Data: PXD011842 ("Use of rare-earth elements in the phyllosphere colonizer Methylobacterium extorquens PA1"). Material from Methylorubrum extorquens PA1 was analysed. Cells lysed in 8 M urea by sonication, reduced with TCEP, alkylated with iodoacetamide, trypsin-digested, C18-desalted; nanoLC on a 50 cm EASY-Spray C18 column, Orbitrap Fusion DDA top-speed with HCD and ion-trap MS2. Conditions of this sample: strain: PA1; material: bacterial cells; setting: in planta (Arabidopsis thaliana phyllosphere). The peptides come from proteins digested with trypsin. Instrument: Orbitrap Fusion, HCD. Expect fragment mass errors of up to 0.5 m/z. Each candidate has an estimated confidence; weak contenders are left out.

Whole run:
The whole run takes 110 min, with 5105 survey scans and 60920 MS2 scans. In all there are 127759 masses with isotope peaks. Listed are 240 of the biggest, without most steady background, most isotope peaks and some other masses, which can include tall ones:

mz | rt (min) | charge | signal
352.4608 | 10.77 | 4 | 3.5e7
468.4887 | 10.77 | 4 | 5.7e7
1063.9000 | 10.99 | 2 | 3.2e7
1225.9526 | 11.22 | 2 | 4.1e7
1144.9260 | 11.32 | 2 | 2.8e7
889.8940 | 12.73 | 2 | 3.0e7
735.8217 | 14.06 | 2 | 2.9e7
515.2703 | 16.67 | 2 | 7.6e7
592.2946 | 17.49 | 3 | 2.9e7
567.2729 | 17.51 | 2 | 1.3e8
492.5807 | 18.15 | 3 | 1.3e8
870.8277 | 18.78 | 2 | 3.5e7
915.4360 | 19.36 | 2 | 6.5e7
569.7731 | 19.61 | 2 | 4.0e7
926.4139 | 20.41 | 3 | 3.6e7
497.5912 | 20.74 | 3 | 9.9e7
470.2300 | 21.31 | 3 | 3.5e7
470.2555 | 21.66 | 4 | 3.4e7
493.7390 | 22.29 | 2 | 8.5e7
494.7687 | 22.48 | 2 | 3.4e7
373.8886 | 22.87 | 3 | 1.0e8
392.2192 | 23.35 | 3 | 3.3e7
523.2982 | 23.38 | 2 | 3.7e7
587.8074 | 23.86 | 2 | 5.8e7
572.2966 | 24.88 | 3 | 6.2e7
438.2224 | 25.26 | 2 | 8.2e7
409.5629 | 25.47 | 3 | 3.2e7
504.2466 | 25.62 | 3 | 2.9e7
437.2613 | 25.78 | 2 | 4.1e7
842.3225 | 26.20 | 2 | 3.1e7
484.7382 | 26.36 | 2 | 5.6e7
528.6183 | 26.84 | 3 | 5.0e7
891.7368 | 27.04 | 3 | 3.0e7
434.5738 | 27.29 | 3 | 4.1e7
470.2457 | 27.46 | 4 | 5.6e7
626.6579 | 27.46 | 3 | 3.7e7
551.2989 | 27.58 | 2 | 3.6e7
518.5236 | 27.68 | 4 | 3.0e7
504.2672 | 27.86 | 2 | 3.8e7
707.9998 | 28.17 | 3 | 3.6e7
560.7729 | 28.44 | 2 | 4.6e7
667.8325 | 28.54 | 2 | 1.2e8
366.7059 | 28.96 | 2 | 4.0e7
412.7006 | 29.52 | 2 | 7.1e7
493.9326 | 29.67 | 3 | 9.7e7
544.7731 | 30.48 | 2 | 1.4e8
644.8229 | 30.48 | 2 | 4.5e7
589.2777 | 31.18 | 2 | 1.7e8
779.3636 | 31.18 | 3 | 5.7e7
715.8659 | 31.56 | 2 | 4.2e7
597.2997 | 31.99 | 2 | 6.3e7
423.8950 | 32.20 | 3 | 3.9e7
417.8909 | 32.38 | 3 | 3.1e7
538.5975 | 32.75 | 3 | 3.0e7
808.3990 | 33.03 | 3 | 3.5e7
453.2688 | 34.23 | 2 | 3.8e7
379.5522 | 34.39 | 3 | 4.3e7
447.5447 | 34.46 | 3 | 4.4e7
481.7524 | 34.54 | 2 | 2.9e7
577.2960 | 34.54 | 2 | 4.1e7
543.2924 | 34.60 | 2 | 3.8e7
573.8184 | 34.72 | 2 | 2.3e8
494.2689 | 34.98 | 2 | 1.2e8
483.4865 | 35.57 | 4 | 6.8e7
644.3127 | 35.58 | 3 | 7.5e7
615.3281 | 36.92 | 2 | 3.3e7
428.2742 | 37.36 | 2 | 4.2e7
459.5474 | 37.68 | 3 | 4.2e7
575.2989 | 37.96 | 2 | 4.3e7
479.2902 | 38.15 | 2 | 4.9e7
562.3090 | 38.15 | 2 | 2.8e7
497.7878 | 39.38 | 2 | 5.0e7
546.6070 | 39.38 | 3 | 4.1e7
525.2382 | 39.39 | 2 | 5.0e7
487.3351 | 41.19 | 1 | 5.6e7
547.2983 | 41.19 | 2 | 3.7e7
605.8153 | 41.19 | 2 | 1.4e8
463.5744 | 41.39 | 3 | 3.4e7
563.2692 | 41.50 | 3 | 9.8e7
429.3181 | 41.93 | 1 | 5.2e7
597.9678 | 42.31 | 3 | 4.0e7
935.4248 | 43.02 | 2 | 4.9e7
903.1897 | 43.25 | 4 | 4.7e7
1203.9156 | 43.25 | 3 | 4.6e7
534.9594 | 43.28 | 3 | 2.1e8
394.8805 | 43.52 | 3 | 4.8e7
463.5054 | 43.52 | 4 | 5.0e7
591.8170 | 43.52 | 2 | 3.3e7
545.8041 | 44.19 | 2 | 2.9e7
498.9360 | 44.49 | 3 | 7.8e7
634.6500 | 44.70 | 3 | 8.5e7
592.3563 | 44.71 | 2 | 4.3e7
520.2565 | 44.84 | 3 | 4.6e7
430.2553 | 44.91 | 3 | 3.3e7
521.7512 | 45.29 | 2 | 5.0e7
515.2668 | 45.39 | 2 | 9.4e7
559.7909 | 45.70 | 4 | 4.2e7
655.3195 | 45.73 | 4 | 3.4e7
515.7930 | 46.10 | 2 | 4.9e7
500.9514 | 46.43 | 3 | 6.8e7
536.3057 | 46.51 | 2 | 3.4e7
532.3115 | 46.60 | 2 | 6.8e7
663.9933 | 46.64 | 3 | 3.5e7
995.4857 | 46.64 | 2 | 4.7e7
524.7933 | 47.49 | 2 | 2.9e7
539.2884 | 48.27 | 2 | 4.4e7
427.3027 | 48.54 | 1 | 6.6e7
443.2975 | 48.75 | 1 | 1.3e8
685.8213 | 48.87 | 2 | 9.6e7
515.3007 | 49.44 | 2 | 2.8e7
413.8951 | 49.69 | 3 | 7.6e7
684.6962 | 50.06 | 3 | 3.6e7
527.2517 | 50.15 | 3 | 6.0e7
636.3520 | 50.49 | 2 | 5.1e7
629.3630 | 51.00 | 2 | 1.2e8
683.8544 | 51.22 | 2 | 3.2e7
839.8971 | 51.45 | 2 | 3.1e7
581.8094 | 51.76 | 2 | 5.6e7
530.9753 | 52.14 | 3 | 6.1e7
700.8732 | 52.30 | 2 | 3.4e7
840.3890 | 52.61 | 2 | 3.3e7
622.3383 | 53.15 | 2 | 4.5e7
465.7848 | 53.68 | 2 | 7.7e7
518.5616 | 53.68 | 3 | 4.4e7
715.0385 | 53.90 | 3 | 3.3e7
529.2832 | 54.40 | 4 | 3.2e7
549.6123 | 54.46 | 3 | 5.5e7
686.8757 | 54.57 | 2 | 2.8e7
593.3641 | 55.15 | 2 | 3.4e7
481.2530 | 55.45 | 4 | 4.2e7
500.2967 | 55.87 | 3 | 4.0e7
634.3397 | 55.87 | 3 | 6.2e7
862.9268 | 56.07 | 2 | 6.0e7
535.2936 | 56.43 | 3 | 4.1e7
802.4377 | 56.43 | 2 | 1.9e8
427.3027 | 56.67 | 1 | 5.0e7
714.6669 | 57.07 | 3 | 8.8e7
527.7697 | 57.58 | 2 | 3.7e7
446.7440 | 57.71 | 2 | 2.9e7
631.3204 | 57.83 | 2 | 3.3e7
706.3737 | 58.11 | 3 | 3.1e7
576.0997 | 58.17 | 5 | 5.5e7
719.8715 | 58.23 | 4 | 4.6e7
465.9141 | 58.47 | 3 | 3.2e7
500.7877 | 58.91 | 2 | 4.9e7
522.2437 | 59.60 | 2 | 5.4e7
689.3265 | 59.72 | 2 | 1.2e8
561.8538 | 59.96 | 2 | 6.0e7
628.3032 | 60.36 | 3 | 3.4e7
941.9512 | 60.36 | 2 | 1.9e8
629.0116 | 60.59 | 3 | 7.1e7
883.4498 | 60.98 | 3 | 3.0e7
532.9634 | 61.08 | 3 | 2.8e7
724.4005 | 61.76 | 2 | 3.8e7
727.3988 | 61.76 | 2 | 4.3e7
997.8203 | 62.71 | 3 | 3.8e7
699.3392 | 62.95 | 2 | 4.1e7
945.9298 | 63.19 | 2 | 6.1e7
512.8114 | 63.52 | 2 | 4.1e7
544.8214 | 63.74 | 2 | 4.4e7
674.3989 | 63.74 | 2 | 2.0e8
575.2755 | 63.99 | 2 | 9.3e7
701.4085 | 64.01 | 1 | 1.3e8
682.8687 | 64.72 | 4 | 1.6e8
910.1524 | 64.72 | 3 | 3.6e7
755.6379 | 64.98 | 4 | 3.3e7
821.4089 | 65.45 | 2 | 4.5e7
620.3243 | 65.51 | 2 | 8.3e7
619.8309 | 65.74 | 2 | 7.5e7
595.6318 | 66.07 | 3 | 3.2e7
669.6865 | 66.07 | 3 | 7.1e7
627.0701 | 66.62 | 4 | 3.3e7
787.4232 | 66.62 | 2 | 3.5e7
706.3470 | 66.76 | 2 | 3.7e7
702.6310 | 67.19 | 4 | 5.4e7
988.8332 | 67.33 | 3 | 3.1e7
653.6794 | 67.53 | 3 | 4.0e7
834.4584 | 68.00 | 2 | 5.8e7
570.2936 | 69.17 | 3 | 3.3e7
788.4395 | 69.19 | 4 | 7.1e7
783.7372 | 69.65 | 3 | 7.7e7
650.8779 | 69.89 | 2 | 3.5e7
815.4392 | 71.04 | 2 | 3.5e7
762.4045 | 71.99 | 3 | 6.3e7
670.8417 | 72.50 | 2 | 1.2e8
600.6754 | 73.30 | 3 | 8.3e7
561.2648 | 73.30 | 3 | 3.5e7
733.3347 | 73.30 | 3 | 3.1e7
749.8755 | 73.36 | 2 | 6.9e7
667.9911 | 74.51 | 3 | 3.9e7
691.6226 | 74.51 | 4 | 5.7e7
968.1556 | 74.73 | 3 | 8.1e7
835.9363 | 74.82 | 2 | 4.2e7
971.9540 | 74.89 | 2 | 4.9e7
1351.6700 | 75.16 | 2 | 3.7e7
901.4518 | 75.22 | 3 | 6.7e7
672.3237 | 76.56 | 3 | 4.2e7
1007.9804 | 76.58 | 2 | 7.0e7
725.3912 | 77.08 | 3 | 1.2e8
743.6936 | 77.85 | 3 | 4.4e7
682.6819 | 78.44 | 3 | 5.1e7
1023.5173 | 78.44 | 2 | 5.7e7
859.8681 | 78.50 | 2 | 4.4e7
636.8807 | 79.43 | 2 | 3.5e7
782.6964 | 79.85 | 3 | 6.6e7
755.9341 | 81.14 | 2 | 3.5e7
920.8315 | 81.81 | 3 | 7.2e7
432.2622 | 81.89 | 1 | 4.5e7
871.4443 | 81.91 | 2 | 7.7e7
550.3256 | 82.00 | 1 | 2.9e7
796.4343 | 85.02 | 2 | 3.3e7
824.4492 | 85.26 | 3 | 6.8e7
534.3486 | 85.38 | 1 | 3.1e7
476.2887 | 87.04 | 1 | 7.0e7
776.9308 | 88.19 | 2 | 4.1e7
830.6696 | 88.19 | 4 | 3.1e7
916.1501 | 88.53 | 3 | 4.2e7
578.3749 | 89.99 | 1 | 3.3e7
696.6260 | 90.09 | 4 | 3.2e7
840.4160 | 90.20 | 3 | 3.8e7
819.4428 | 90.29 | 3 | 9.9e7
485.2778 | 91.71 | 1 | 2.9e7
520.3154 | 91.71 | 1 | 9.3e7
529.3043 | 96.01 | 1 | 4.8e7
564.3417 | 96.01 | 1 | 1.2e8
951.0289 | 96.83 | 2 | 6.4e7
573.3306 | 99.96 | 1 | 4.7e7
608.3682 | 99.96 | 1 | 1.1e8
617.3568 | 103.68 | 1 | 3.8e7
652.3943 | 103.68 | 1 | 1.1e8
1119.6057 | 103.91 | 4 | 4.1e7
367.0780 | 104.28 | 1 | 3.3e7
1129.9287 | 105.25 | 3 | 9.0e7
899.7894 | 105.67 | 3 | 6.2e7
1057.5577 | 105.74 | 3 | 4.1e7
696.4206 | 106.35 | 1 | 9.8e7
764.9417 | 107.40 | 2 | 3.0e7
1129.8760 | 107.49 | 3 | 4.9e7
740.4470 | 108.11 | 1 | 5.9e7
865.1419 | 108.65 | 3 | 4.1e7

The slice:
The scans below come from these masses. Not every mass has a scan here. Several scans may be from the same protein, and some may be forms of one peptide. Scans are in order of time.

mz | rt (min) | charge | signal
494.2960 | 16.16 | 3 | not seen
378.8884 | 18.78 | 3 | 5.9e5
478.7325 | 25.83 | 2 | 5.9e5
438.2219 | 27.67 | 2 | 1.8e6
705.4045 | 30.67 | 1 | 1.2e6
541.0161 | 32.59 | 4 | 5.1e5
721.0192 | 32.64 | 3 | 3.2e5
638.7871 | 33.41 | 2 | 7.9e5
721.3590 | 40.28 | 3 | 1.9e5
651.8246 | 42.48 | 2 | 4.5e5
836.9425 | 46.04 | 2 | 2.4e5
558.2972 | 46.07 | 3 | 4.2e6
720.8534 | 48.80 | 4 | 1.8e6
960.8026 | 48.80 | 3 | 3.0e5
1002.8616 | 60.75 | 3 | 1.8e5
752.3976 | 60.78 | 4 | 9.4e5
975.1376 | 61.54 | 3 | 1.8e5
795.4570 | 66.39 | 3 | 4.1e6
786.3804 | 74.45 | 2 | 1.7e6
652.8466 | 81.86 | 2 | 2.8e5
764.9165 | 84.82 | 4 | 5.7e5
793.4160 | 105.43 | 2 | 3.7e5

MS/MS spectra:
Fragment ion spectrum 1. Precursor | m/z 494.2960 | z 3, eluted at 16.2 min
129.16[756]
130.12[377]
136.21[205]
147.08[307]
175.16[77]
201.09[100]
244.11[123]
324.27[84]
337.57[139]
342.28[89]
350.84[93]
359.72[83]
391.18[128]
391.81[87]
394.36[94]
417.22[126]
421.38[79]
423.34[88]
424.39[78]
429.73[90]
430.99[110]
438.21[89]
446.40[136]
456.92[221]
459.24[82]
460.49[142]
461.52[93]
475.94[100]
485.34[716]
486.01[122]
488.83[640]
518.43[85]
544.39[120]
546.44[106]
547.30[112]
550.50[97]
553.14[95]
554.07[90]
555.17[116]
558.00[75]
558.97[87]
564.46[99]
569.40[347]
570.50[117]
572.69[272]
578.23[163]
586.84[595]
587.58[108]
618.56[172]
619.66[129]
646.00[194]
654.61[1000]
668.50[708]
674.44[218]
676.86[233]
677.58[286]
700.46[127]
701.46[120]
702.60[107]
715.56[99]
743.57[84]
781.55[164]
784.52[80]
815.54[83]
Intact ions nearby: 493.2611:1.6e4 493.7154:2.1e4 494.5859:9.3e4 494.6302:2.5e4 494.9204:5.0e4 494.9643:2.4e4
Best hit: KDAEKKPDPLLVK
ID confidence: confident
From: Putative L,D-transpeptidase catalytic domain (YkuD) (TK0001_6043, A0A2N9AZ53, Methylorubrum extorquens)
Identified fragments:
- y1-H2O, 129.16
- y1, 147.08
- b2, 244.11
- b6²⁺, 350.84
- b8²⁺, 456.92
- a5, 544.39
- y5, 569.40
- y5+i, 570.50
- b11²⁺, 618.56
- y12²⁺, 676.86
- b6, 700.46
- y7, 781.55

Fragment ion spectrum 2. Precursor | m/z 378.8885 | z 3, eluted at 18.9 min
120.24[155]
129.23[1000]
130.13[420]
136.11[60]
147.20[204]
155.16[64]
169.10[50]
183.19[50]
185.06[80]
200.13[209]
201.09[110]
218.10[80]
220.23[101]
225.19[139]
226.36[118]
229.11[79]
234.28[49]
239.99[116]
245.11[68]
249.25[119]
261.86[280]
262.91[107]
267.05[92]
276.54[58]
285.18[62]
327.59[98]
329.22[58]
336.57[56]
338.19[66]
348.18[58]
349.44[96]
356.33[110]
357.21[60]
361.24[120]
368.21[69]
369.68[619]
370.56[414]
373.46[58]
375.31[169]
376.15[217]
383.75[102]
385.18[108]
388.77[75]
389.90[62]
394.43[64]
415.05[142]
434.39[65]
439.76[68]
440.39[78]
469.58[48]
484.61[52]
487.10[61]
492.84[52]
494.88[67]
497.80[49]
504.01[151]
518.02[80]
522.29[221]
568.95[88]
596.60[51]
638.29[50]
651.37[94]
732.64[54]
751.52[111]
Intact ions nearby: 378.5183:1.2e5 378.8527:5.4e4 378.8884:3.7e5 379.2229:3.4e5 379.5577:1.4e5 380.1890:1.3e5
Best hit: KGAKVEFLDK
ID confidence: confident
From: Putative L,D-transpeptidase catalytic domain (YkuD) (TK0001_6043, A0A2N9AZ53, Methylorubrum extorquens)
Identified fragments:
- b3²⁺ or y1-H2O, 129.23
- y1, 147.20
- b2-NH3, 169.10
- a3, 229.11
- y2-NH3, 245.11
- y4²⁺ or y2, 261.86
- b4-NH3, 368.21
- y3, 375.31
- y6²⁺, 376.15
- b4, 385.18
- y7²⁺, 439.76
- y9²⁺, 504.01
- y4, 522.29
- y5, 651.37

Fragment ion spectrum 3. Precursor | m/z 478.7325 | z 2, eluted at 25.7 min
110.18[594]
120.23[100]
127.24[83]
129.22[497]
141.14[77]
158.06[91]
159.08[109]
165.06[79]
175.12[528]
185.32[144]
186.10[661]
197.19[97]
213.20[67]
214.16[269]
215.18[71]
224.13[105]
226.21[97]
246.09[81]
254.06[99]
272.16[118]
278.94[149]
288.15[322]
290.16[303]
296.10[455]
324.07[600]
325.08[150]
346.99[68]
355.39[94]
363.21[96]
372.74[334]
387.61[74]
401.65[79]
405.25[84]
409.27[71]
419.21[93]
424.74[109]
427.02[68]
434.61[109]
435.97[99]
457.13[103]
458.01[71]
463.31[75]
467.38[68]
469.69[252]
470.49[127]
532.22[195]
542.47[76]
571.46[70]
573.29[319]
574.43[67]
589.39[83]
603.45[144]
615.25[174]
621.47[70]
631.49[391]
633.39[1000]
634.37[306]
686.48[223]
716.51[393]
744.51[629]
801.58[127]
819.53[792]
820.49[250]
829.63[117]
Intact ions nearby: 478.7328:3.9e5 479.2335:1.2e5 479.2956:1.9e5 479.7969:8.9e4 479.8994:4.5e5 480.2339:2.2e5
Best hit: HWTLEDR
ID confidence: confident
From: Polyketide cyclase (BK022_10040, A0A1S1P7Z2, Methylorubrum extorquens)
Identified fragments:
- y1-NH3, 158.06
- immonium W, 159.08
- y1, 175.12
- y2-H2O, 272.16
- y2, 290.16
- a2, 296.10
- b2, 324.07
- y3, 419.21
- p-H2O²⁺, 469.69
- y4, 532.22
- y5-H2O, 615.25
- y5, 633.39
- y5+i, 634.37
- y6, 819.53
- y6+i, 820.49

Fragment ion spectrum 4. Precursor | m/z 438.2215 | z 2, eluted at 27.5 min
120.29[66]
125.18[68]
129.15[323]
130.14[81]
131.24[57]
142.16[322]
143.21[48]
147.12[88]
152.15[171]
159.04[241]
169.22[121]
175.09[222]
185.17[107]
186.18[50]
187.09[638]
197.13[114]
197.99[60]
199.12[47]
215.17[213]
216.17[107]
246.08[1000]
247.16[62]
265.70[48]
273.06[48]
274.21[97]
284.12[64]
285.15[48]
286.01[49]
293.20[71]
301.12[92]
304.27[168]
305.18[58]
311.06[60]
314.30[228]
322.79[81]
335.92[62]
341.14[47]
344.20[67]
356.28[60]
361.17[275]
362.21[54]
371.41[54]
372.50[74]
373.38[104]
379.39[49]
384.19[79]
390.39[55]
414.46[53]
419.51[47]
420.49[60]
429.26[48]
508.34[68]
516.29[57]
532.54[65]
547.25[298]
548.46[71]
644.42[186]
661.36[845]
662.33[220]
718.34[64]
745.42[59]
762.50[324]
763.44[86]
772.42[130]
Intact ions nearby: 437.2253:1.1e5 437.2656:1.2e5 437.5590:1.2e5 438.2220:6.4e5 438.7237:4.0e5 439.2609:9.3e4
Best hit: LTNWDAR
ID confidence: confident
From: Putative L,D-transpeptidase catalytic domain (YkuD) (TK0001_6043, A0A2N9AZ53, Methylorubrum extorquens)
Identified fragments:
- immonium W, 159.04
- y1, 175.09
- a2, 187.09
- b2-H2O, 197.13
- b2, 215.17
- y2, 246.08
- y4²⁺, 274.21
- a3, 301.12
- y3-NH3, 344.20
- y3, 361.17
- y3+i, 362.21
- y4, 547.25
- y5, 661.36
- y5+i, 662.33
- y6, 762.50
- y6+i, 763.44

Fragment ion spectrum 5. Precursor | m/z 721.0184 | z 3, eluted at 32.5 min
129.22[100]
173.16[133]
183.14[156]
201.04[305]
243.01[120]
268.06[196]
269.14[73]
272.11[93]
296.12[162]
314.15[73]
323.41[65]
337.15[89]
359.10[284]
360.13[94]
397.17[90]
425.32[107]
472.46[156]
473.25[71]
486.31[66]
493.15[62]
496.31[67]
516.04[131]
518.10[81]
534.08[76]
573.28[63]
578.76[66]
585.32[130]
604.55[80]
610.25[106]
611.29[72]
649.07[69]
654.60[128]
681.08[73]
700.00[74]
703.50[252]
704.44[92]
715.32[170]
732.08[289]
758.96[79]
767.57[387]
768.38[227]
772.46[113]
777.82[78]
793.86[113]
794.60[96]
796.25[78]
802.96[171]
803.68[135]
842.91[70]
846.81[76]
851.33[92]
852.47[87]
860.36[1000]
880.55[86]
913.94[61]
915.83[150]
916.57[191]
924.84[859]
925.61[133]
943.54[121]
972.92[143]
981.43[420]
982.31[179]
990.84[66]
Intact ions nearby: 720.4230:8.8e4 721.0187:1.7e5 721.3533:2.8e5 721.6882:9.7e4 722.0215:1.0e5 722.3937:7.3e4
Best hit: EAIENAAFRESPEETKPDK
ID confidence: confident
From: Putative L,D-transpeptidase catalytic domain (YkuD) (TK0001_6043, A0A2N9AZ53, Methylorubrum extorquens)
Identified fragments:
- a2, 173.16
- b2-H2O, 183.14
- b2, 201.04
- b3-H2O, 296.12
- b3, 314.15
- y3, 359.10
- y3+i, 360.13
- y8²⁺, 472.46
- y9²⁺, 516.04
- b6-H2O or b11²⁺, 610.25
- y17³⁺, 654.60
- p-H2O³⁺, 715.32
- y12²⁺, 732.08
- y13²⁺, 767.57
- y14²⁺, 802.96
- y15²⁺, 860.36
- y16²⁺, 924.84
- y8, 943.54
- y17²⁺, 981.43

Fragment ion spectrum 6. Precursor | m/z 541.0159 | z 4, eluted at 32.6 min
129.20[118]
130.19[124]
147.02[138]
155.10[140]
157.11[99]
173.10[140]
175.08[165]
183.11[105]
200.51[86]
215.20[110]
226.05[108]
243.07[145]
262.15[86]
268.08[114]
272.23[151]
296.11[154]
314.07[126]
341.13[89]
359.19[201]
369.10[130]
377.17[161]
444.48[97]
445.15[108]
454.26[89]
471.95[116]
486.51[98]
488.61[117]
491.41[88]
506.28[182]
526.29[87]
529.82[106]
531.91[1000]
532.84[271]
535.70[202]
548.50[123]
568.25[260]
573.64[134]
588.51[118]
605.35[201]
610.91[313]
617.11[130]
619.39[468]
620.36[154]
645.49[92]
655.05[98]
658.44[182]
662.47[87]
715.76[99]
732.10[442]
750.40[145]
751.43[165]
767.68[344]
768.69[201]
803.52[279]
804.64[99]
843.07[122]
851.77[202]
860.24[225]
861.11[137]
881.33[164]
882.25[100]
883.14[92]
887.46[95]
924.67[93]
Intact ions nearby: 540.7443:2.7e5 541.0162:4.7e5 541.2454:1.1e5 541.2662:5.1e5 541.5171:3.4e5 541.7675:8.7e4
The same neutral mass as scan 5, in a different charge state and at about the same time. Recurring here: that scan's b3, y3, y12²⁺, y13²⁺, y15²⁺ and y16²⁺.
Best hit: EAIENAAFRESPEETKPDK
ID confidence: confident
From: Putative L,D-transpeptidase catalytic domain (YkuD) (TK0001_6043, A0A2N9AZ53, Methylorubrum extorquens)
Identified fragments:
- y1, 147.02
- a2, 173.10
- b2-H2O, 183.11
- y2, 262.15
- b3, 314.07
- y3, 359.19
- y5, 588.51
- y11²⁺ or b12²⁺, 658.44
- y12²⁺, 732.10
- y13²⁺, 767.68
- y15²⁺, 860.24
- y16²⁺, 924.67

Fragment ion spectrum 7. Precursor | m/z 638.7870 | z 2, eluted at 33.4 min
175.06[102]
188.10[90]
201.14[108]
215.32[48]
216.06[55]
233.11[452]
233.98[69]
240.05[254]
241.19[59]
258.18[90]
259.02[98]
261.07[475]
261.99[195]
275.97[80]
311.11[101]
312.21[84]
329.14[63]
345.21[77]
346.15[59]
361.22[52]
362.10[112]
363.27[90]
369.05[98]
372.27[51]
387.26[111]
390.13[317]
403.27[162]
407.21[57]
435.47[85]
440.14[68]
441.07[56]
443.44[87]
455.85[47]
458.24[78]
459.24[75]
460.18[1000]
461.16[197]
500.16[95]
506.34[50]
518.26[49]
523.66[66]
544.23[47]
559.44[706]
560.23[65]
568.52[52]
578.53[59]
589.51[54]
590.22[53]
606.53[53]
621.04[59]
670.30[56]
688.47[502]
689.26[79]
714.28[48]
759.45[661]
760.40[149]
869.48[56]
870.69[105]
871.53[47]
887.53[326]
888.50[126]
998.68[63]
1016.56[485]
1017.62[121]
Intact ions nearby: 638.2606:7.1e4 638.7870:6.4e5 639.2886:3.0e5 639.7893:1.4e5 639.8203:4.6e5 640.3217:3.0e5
Best hit: MEEQAEVGPMR
ID confidence: confident
From: Putative L,D-transpeptidase catalytic domain (YkuD) (TK0001_6043, A0A2N9AZ53, Methylorubrum extorquens)
Identified fragments:
- y1, 175.06
- a2, 233.11
- b2, 261.07
- a3, 362.10
- b3-H2O, 372.27
- b3, 390.13
- y3, 403.27
- y8-H2O²⁺, 435.47
- y4, 460.18
- y4+i, 461.16
- b4-H2O, 500.16
- b4, 518.26
- y5, 559.44
- y6-H2O, 670.30
- y6, 688.47
- y7, 759.45
- y7+i, 760.40
- y8-H2O, 869.48
- y8, 887.53
- y8+i, 888.50
- y9, 1016.56
- y9+i, 1017.62

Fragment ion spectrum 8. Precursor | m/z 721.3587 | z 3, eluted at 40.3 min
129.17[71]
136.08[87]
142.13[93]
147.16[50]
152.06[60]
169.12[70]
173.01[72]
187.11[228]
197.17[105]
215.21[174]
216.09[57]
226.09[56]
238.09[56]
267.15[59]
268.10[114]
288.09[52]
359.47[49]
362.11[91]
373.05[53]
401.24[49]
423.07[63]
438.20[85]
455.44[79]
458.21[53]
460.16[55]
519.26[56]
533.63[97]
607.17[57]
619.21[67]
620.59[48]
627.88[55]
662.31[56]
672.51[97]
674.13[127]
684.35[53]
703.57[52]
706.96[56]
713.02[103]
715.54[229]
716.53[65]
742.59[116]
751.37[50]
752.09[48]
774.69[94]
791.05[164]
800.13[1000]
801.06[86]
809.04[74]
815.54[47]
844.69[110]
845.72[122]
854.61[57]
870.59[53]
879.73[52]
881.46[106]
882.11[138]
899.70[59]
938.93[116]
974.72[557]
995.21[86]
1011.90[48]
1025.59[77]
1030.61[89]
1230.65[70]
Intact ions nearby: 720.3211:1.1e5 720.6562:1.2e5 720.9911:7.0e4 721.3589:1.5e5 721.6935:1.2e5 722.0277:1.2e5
Best hit: LTADYPASIGSSEKPAPDGSAK
ID confidence: confident
From: Putative L,D-transpeptidase catalytic domain (YkuD) (TK0001_6043, A0A2N9AZ53, Methylorubrum extorquens)
Identified fragments:
- y1-H2O, 129.17
- immonium Y, 136.08
- y1, 147.16
- a2, 187.11
- b2-H2O, 197.17
- b2, 215.21
- b3-H2O, 268.10
- y4, 362.11
- b4, 401.24
- y5-NH3, 460.16
- y17³⁺, 533.63
- y14²⁺, 672.51
- p-H2O³⁺, 715.54
- y8 or y16-H2O²⁺, 742.59
- y17-H2O²⁺, 791.05
- y17²⁺, 800.13
- y9, 870.59
- y18²⁺, 881.46
- y19²⁺, 938.93
- y20²⁺, 974.72
- y13, 1230.65

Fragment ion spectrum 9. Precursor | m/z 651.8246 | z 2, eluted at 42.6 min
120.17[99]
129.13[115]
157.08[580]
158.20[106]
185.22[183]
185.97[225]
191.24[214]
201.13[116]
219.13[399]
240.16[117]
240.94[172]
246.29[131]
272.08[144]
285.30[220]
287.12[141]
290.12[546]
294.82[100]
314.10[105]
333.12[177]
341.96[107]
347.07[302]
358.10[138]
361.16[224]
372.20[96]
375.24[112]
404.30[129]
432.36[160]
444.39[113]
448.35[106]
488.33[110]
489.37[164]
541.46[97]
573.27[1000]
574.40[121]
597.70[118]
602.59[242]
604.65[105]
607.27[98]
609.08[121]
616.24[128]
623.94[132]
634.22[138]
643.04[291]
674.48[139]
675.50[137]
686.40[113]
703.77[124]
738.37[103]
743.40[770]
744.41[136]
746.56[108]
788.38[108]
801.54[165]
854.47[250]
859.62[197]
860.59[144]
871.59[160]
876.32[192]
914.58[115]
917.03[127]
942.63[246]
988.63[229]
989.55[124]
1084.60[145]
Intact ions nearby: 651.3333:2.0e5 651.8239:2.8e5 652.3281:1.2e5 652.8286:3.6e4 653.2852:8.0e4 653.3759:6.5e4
Best hit: AFAAAQGLPEGDR
ID confidence: confident
From: Putative L,D-transpeptidase catalytic domain (YkuD) (TK0001_6043, A0A2N9AZ53, Methylorubrum extorquens)
Identified fragments:
- immonium F, 120.17
- y1-H2O, 157.08
- b2-H2O, 201.13
- b2, 219.13
- b3-H2O or y2-H2O, 272.08
- y2 or b3, 290.12
- a4, 333.12
- y3, 347.07
- b4, 361.16
- y7²⁺, 372.20
- a5, 404.30
- b5, 432.36
- y5, 573.27
- y5+i, 574.40
- p-H2O²⁺, 643.04
- y6, 686.40
- y7, 743.40
- y7+i, 744.41
- y11, 1084.60

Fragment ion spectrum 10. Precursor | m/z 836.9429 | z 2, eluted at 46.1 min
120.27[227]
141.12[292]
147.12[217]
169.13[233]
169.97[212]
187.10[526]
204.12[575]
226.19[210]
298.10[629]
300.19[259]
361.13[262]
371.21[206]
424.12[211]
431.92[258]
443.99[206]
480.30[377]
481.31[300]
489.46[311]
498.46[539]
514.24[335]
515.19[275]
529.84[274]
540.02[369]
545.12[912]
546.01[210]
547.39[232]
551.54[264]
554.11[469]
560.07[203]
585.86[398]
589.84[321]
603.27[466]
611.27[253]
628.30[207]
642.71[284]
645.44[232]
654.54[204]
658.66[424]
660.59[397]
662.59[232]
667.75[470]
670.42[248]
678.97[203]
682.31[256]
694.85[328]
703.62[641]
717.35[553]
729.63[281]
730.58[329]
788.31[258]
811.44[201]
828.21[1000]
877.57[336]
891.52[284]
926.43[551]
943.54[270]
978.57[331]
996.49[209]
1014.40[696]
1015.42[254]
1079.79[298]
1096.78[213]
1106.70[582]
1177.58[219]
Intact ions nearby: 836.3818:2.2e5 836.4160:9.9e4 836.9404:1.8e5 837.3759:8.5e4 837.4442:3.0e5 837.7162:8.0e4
Compared with scan 9, the neutral mass is about 370.24 Da heavier. Recurring here: scan 9's b4. Moved by the same mass: that scan's y3 to 717.35 (y6 here), y5 to 943.54 (y8 here).
Best hit: AFAAAQGLPEGDRLTR
ID confidence: confident
From: Putative L,D-transpeptidase catalytic domain (YkuD) (TK0001_6043, A0A2N9AZ53, Methylorubrum extorquens)
Identified fragments:
- immonium F, 120.27
- b4, 361.13
- y3-H2O, 371.21
- y5, 660.59
- y6, 717.35
- b8, 730.58
- p-H2O²⁺, 828.21
- y8, 943.54
- b11-NH3, 996.49

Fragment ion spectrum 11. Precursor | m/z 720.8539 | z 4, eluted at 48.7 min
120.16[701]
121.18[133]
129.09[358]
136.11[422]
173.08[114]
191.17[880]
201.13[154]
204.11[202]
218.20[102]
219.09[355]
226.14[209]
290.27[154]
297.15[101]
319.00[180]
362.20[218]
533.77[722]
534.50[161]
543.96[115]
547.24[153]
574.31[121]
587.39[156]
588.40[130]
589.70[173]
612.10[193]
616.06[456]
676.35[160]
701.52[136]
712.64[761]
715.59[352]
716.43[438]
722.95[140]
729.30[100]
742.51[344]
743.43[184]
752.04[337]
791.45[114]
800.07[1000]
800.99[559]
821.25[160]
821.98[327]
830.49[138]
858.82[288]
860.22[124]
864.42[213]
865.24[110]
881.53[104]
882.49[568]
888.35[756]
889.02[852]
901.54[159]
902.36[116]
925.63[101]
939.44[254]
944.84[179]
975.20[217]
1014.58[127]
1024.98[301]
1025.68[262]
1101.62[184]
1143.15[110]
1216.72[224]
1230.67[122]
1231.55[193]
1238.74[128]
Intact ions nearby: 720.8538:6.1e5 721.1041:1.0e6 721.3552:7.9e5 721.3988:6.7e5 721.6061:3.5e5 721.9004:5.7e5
Against scan 8, this peptide measures about 718.33 Da heavier. Shared peaks include scan 8's y4, y13, y17²⁺, y17³⁺ and y18²⁺.
Best hit: AFAEDGKLTADYPASIGSSEKPAPDGSAK
ID confidence: confident
From: Putative L,D-transpeptidase catalytic domain (YkuD) (TK0001_6043, A0A2N9AZ53, Methylorubrum extorquens)
Identified fragments:
- immonium F, 120.16
- y1-H2O, 129.09
- immonium Y, 136.11
- a2, 191.17
- b2-H2O or y2-NH3, 201.13
- y2, 218.20
- b2, 219.09
- b3, 290.27
- y4, 362.20
- y17³⁺, 533.77
- y11²⁺, 543.96
- y6, 574.31
- y12²⁺, 587.39
- y13²⁺, 616.06
- y8, 742.51
- y8+i, 743.43
- y17²⁺, 800.07
- y18²⁺, 881.53
- y27³⁺, 888.35
- y19²⁺, 939.44
- y21²⁺, 1024.98
- y13, 1230.67
- y25²⁺, 1231.55

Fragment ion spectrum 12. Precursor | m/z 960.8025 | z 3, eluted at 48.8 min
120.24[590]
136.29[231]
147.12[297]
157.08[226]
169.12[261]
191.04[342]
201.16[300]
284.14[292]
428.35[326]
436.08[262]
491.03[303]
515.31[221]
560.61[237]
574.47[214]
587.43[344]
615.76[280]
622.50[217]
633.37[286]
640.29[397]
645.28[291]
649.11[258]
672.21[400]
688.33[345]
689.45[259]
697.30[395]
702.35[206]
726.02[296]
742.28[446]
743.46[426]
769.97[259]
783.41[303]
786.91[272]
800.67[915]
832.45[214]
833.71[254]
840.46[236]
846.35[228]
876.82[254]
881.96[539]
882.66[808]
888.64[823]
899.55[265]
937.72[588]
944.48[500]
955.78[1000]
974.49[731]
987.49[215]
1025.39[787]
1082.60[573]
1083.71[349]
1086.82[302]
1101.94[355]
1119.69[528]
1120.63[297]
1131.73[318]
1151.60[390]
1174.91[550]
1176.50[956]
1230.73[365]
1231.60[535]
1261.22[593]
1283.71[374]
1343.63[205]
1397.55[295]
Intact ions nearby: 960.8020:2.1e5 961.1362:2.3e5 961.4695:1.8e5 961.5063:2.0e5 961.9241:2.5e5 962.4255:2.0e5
Same neutral mass as scan 11, at another charge and at about the same time. Recurring here: scan 11's y6, y8, y12²⁺, y13, y13²⁺, y21²⁺ and y25²⁺.
Best hit: AFAEDGKLTADYPASIGSSEKPAPDGSAK
ID confidence: confident
From: Putative L,D-transpeptidase catalytic domain (YkuD) (TK0001_6043, A0A2N9AZ53, Methylorubrum extorquens)
Identified fragments:
- immonium F, 120.24
- immonium Y, 136.29
- y1, 147.12
- a2, 191.04
- y9²⁺, 436.08
- b11²⁺, 560.61
- y6, 574.47
- y12²⁺, 587.43
- y13²⁺, 615.76
- y7, 645.28
- y14²⁺, 672.21
- b7-NH3, 702.35
- b14²⁺, 726.02
- y8, 742.28
- y24³⁺, 783.41
- b8, 832.45
- y20²⁺, 974.49
- b10-NH3, 987.49
- y21²⁺, 1025.39
- y11, 1086.82
- b11, 1119.69
- b11+i, 1120.63
- y13, 1230.73
- y25²⁺, 1231.60
- y14, 1343.63

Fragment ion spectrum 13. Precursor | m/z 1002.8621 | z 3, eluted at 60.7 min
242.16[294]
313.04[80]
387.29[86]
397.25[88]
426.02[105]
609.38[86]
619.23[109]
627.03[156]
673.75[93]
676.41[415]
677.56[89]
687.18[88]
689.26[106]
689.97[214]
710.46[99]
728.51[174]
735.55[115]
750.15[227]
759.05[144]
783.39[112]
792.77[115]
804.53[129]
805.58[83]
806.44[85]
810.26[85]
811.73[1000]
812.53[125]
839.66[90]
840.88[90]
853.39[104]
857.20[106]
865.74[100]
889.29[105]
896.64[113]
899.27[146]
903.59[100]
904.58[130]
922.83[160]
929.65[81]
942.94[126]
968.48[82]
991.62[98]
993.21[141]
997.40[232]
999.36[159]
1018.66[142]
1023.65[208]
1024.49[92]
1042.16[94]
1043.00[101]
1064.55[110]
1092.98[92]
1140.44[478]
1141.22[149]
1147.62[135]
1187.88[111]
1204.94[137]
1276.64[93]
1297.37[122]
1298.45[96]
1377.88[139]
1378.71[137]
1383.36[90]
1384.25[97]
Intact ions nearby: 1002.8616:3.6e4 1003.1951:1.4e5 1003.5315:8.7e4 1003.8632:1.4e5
Best hit: LQATGKEPVVTQYTITEEDVKGPFVEK
ID confidence: confident
From: Putative L,D-transpeptidase catalytic domain (YkuD) (TK0001_6043, A0A2N9AZ53, Methylorubrum extorquens)
Identified fragments:
- b2, 242.16
- b4-NH3, 397.25
- b12²⁺, 627.03
- y6, 676.41
- y6+i, 677.56
- b7-H2O, 710.46
- b7, 728.51
- b14-H2O²⁺, 750.15
- b14²⁺, 759.05
- y7, 804.53
- y7+i, 805.58
- b16-H2O²⁺, 857.20
- y8, 903.59
- y9, 1018.66
- b10, 1023.65
- b10+i, 1024.49
- y18²⁺, 1042.16
- y20²⁺, 1140.44
- y10, 1147.62
- y21²⁺, 1204.94
- y11, 1276.64
- y23²⁺, 1297.37
- y12, 1377.88
- y12+i, 1378.71
- y25²⁺, 1383.36

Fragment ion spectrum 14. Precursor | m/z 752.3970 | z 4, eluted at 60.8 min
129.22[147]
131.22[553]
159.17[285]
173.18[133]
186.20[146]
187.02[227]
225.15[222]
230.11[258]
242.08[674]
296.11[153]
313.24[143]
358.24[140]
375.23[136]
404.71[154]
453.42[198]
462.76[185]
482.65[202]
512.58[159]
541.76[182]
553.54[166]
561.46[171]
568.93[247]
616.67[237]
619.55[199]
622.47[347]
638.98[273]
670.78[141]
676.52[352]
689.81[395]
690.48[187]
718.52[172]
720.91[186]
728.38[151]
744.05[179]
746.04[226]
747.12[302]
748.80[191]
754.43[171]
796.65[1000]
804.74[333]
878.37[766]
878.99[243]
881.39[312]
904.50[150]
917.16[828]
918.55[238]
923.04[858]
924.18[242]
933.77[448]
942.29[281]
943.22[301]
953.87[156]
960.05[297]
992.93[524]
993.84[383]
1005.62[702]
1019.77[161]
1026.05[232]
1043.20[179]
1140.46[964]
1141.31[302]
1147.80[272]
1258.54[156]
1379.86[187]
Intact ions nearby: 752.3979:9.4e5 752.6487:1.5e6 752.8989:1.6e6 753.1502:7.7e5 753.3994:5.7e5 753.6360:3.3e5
Same neutral mass as scan 13, at another charge and at about the same time. Recurring here: scan 13's b2, y6, y7, y10 and y20²⁺.
Best hit: LQATGKEPVVTQYTITEEDVKGPFVEK
ID confidence: confident
From: Putative L,D-transpeptidase catalytic domain (YkuD) (TK0001_6043, A0A2N9AZ53, Methylorubrum extorquens)
Identified fragments:
- y1-H2O, 129.22
- b2, 242.08
- b3, 313.24
- y3, 375.23
- b5-H2O, 453.42
- b10²⁺, 512.58
- y5, 619.55
- y11²⁺, 638.98
- y6, 676.52
- b7 or y19³⁺, 728.38
- y13²⁺, 746.04
- y14²⁺, 796.65
- y7, 804.74
- y15²⁺, 878.37
- y16²⁺, 942.29
- y17²⁺, 992.93
- y20²⁺, 1140.46
- y10, 1147.80

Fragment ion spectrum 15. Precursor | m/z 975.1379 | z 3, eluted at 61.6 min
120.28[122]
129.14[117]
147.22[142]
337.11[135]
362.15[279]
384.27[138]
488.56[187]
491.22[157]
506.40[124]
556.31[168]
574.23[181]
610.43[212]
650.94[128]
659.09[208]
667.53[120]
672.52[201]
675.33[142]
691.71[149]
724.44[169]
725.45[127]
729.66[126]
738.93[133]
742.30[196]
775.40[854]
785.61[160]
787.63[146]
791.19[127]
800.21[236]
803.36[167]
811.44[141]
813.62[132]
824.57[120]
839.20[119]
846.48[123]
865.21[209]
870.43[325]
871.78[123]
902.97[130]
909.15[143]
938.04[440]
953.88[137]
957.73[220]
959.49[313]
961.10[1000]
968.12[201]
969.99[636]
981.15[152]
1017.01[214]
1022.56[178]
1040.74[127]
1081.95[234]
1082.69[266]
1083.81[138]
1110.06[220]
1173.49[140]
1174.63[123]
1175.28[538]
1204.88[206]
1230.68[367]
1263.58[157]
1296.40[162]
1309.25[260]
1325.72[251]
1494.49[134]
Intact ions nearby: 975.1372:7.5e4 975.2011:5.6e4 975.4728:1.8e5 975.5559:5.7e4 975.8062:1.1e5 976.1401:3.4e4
Best hit: unassigned

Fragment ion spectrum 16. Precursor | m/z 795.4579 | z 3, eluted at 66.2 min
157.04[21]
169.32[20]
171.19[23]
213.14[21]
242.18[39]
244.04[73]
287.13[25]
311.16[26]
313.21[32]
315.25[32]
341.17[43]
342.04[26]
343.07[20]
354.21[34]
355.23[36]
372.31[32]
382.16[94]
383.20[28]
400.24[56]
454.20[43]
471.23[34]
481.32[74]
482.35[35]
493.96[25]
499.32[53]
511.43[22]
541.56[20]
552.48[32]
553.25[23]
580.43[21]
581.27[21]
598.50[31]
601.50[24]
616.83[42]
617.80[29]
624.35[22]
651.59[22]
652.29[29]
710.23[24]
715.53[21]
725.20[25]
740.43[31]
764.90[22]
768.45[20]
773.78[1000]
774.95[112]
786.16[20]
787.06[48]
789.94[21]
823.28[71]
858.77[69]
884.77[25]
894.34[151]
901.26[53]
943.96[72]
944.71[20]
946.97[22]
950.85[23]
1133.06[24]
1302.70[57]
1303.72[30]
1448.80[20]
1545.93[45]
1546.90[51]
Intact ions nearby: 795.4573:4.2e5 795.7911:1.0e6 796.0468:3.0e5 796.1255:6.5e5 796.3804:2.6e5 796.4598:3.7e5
Best hit: AGGTLVVAAVPPLGEGKVEGAPVAPK
ID confidence: probable
From: Putative L,D-transpeptidase catalytic domain (YkuD) (TK0001_6043, A0A2N9AZ53, Methylorubrum extorquens)
Identified fragments:
- y2, 244.04
- b4, 287.13
- y3, 315.25
- b5-H2O, 382.16
- b5-H2O+i, 383.20
- b5, 400.24
- b6-H2O, 481.32
- b6, 499.32
- y5, 511.43
- b7-H2O, 580.43
- b7, 598.50
- y15²⁺, 725.20
- b9, 740.43
- y8, 768.45
- y16²⁺, 773.78
- y17²⁺, 823.28
- y18²⁺, 858.77
- y19²⁺, 894.34
- y15, 1448.80
- y16, 1545.93
- y16+i, 1546.90

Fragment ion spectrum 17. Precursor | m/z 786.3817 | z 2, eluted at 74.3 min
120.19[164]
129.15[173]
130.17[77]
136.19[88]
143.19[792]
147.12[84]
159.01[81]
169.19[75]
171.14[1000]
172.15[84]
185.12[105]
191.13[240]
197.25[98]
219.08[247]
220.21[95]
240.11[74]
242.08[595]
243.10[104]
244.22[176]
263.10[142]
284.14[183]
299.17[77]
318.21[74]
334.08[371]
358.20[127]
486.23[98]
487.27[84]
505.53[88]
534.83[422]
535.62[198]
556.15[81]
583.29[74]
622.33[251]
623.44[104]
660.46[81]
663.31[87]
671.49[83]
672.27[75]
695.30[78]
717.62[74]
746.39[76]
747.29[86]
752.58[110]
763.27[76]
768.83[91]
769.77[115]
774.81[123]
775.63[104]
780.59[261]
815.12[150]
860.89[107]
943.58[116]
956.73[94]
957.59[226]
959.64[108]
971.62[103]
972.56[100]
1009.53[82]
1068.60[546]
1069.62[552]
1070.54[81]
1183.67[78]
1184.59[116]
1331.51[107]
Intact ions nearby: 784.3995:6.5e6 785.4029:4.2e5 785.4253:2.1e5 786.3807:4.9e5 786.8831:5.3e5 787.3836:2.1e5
Best hit: AVAFDPWYTYNPK
ID confidence: confident
From: Putative L,D-transpeptidase catalytic domain (YkuD) (TK0001_6043, A0A2N9AZ53, Methylorubrum extorquens)
Identified fragments:
- immonium F, 120.19
- y1-H2O, 129.15
- immonium Y, 136.19
- a2, 143.19
- y1, 147.12
- immonium W, 159.01
- b2, 171.14
- b3, 242.08
- y2, 244.22
- y3, 358.20
- b5-H2O, 486.23
- y8²⁺, 534.83
- b6-H2O, 583.29
- y5, 622.33
- y5+i, 623.44
- y7, 971.62
- y8, 1068.60
- y9, 1183.67

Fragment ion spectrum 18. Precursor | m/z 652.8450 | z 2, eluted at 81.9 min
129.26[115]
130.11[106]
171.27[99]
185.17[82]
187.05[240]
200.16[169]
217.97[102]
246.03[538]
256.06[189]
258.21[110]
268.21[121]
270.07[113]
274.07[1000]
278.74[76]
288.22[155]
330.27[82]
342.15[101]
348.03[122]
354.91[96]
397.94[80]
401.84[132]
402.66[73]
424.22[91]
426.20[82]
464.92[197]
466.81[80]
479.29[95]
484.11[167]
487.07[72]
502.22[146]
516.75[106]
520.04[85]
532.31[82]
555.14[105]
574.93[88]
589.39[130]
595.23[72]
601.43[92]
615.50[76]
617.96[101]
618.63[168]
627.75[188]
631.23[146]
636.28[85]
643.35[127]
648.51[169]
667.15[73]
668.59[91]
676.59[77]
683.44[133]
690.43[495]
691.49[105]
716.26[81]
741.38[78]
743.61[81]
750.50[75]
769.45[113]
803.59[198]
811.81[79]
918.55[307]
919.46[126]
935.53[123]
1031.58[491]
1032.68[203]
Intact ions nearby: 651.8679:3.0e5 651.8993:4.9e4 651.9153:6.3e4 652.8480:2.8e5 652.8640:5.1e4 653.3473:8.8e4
Best hit: SWLDLTTAEIR
ID confidence: confident
From: Creatininase family protein (KEC54_12135, A0AAX3WMU4, Methylorubrum extorquens)
Identified fragments:
- a2, 246.03
- b2-H2O, 256.06
- b2, 274.07
- y2, 288.22
- b4, 502.22
- y5, 589.39
- b5, 615.50
- y6, 690.43
- y6+i, 691.49
- b6, 716.26
- y7, 803.59
- y8, 918.55
- y8+i, 919.46
- y9, 1031.58
- y9+i, 1032.68

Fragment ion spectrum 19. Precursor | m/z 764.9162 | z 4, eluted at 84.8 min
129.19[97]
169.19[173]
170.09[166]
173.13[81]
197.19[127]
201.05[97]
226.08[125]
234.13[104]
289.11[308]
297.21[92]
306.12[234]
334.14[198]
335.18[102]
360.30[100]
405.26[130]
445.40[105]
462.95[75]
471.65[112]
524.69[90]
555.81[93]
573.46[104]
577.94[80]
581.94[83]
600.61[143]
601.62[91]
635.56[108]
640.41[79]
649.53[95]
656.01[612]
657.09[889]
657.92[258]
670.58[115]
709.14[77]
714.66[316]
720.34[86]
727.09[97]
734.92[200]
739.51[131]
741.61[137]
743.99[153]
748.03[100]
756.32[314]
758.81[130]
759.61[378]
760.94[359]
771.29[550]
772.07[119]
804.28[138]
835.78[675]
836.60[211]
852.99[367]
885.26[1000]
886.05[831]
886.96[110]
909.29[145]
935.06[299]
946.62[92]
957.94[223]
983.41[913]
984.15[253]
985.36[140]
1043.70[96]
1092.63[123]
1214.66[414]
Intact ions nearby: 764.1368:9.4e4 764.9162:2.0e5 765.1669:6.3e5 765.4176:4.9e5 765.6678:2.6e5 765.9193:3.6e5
Best hit: WFAPKPYTTPVVELDLRPGGSNLIVMR
ID confidence: confident
From: Polyketide cyclase (BK022_10040, A0A1S1P7Z2, Methylorubrum extorquens)
Identified fragments:
- y2-NH3, 289.11
- y2, 306.12
- b2, 334.14
- y3 or b3, 405.26
- y8²⁺, 445.40
- y11²⁺, 600.61
- y18³⁺, 656.01
- y12²⁺, 657.09
- b6-H2O, 709.14
- y13²⁺, 714.66
- b13²⁺, 758.81
- y14²⁺, 771.29
- y15²⁺, 835.78
- y16²⁺, 885.26
- y9, 946.62
- y18²⁺, 983.41
- y10, 1043.70
- b9, 1092.63
- y22²⁺, 1214.66

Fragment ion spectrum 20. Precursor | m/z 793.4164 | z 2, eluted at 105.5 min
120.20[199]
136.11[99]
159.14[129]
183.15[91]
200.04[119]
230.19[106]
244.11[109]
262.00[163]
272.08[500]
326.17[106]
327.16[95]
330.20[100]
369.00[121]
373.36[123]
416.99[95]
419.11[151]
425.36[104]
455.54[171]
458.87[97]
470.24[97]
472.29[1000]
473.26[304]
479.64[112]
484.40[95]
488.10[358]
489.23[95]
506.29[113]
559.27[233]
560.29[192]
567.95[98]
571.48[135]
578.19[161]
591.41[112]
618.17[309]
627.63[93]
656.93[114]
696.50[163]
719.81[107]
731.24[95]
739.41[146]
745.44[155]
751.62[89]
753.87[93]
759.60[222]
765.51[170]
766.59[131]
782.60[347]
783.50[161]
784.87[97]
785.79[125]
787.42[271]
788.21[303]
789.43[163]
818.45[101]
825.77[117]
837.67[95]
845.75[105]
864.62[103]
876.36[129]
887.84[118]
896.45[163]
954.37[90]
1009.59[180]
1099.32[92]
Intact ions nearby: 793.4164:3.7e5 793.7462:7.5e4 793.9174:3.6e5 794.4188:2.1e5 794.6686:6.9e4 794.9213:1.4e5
Best hit: [Carbamyl]-DLFSALNPNVPLDK
ID confidence: probable
From: Putative L,D-transpeptidase catalytic domain (YkuD) (TK0001_6043, A0A2N9AZ53, Methylorubrum extorquens)
Identified fragments:
- immonium F, 120.20
- b1, 159.14
- a2 or y2-H2O, 244.11
- y2, 262.00
- b2, 272.08
- b3, 419.11
- y4, 472.29
- y4+i, 473.26
- b4-H2O, 488.10
- b4-H2O+i, 489.23
- b4, 506.29
- b5-H2O, 559.27
- y5, 571.48
- y7, 782.60
- y7+i, 783.50
- b7-NH3, 787.42
- y8, 896.45
- y9, 1009.59

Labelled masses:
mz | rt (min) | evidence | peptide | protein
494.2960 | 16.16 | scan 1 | KDAEKKPDPLLVK | Putative L,D-transpeptidase catalytic domain (YkuD) (A0A2N9AZ53)
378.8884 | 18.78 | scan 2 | KGAKVEFLDK | Putative L,D-transpeptidase catalytic domain (YkuD) (A0A2N9AZ53)
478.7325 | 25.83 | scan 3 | HWTLEDR | Polyketide cyclase (A0A1S1P7Z2)
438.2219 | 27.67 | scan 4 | LTNWDAR | Putative L,D-transpeptidase catalytic domain (YkuD) (A0A2N9AZ53)
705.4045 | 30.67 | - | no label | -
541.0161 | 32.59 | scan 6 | EAIENAAFRESPEETKPDK | Putative L,D-transpeptidase catalytic domain (YkuD) (A0A2N9AZ53)
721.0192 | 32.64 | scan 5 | EAIENAAFRESPEETKPDK | Putative L,D-transpeptidase catalytic domain (YkuD) (A0A2N9AZ53)
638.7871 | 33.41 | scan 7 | MEEQAEVGPMR | Putative L,D-transpeptidase catalytic domain (YkuD) (A0A2N9AZ53)
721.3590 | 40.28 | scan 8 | LTADYPASIGSSEKPAPDGSAK | Putative L,D-transpeptidase catalytic domain (YkuD) (A0A2N9AZ53)
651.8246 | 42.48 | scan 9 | AFAAAQGLPEGDR | Putative L,D-transpeptidase catalytic domain (YkuD) (A0A2N9AZ53)
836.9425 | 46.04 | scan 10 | AFAAAQGLPEGDRLTR | Putative L,D-transpeptidase catalytic domain (YkuD) (A0A2N9AZ53)
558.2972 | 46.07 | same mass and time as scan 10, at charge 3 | AFAAAQGLPEGDRLTR | Putative L,D-transpeptidase catalytic domain (YkuD) (A0A2N9AZ53)
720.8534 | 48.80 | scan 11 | AFAEDGKLTADYPASIGSSEKPAPDGSAK | Putative L,D-transpeptidase catalytic domain (YkuD) (A0A2N9AZ53)
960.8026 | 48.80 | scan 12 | AFAEDGKLTADYPASIGSSEKPAPDGSAK | Putative L,D-transpeptidase catalytic domain (YkuD) (A0A2N9AZ53)
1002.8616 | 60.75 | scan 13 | LQATGKEPVVTQYTITEEDVKGPFVEK | Putative L,D-transpeptidase catalytic domain (YkuD) (A0A2N9AZ53)
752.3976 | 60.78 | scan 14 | LQATGKEPVVTQYTITEEDVKGPFVEK | Putative L,D-transpeptidase catalytic domain (YkuD) (A0A2N9AZ53)
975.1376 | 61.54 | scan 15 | no label | -
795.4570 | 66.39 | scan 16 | AGGTLVVAAVPPLGEGKVEGAPVAPK | Putative L,D-transpeptidase catalytic domain (YkuD) (A0A2N9AZ53)
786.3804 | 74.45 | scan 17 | AVAFDPWYTYNPK | Putative L,D-transpeptidase catalytic domain (YkuD) (A0A2N9AZ53)
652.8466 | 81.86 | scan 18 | SWLDLTTAEIR | Creatininase family protein (A0AAX3WMU4)
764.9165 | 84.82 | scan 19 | WFAPKPYTTPVVELDLRPGGSNLIVMR | Polyketide cyclase (A0A1S1P7Z2)
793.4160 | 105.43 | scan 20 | [Carbamyl]-DLFSALNPNVPLDK | Putative L,D-transpeptidase catalytic domain (YkuD) (A0A2N9AZ53)

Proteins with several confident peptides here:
- Scans 1, 2, 4, 5, 6, 7, 8, 9, 10, 11, 12, 13, 14, 16, 17 and 20: 13 peptides of Putative L,D-transpeptidase catalytic domain (YkuD) (TK0001_6043, A0A2N9AZ53, Methylorubrum extorquens). These scans cover residues 33-51, 73-85, 114-129, 135-161, 166-176, 193-232, 247-275, 278-290, 346-352 and 360-369 of its 369 residues.
- Scans 3 and 19: 2 peptides of Polyketide cyclase (BK022_10040, A0A1S1P7Z2, Methylorubrum extorquens). These scans cover residues 36-62 and 123-129 of its 155 residues.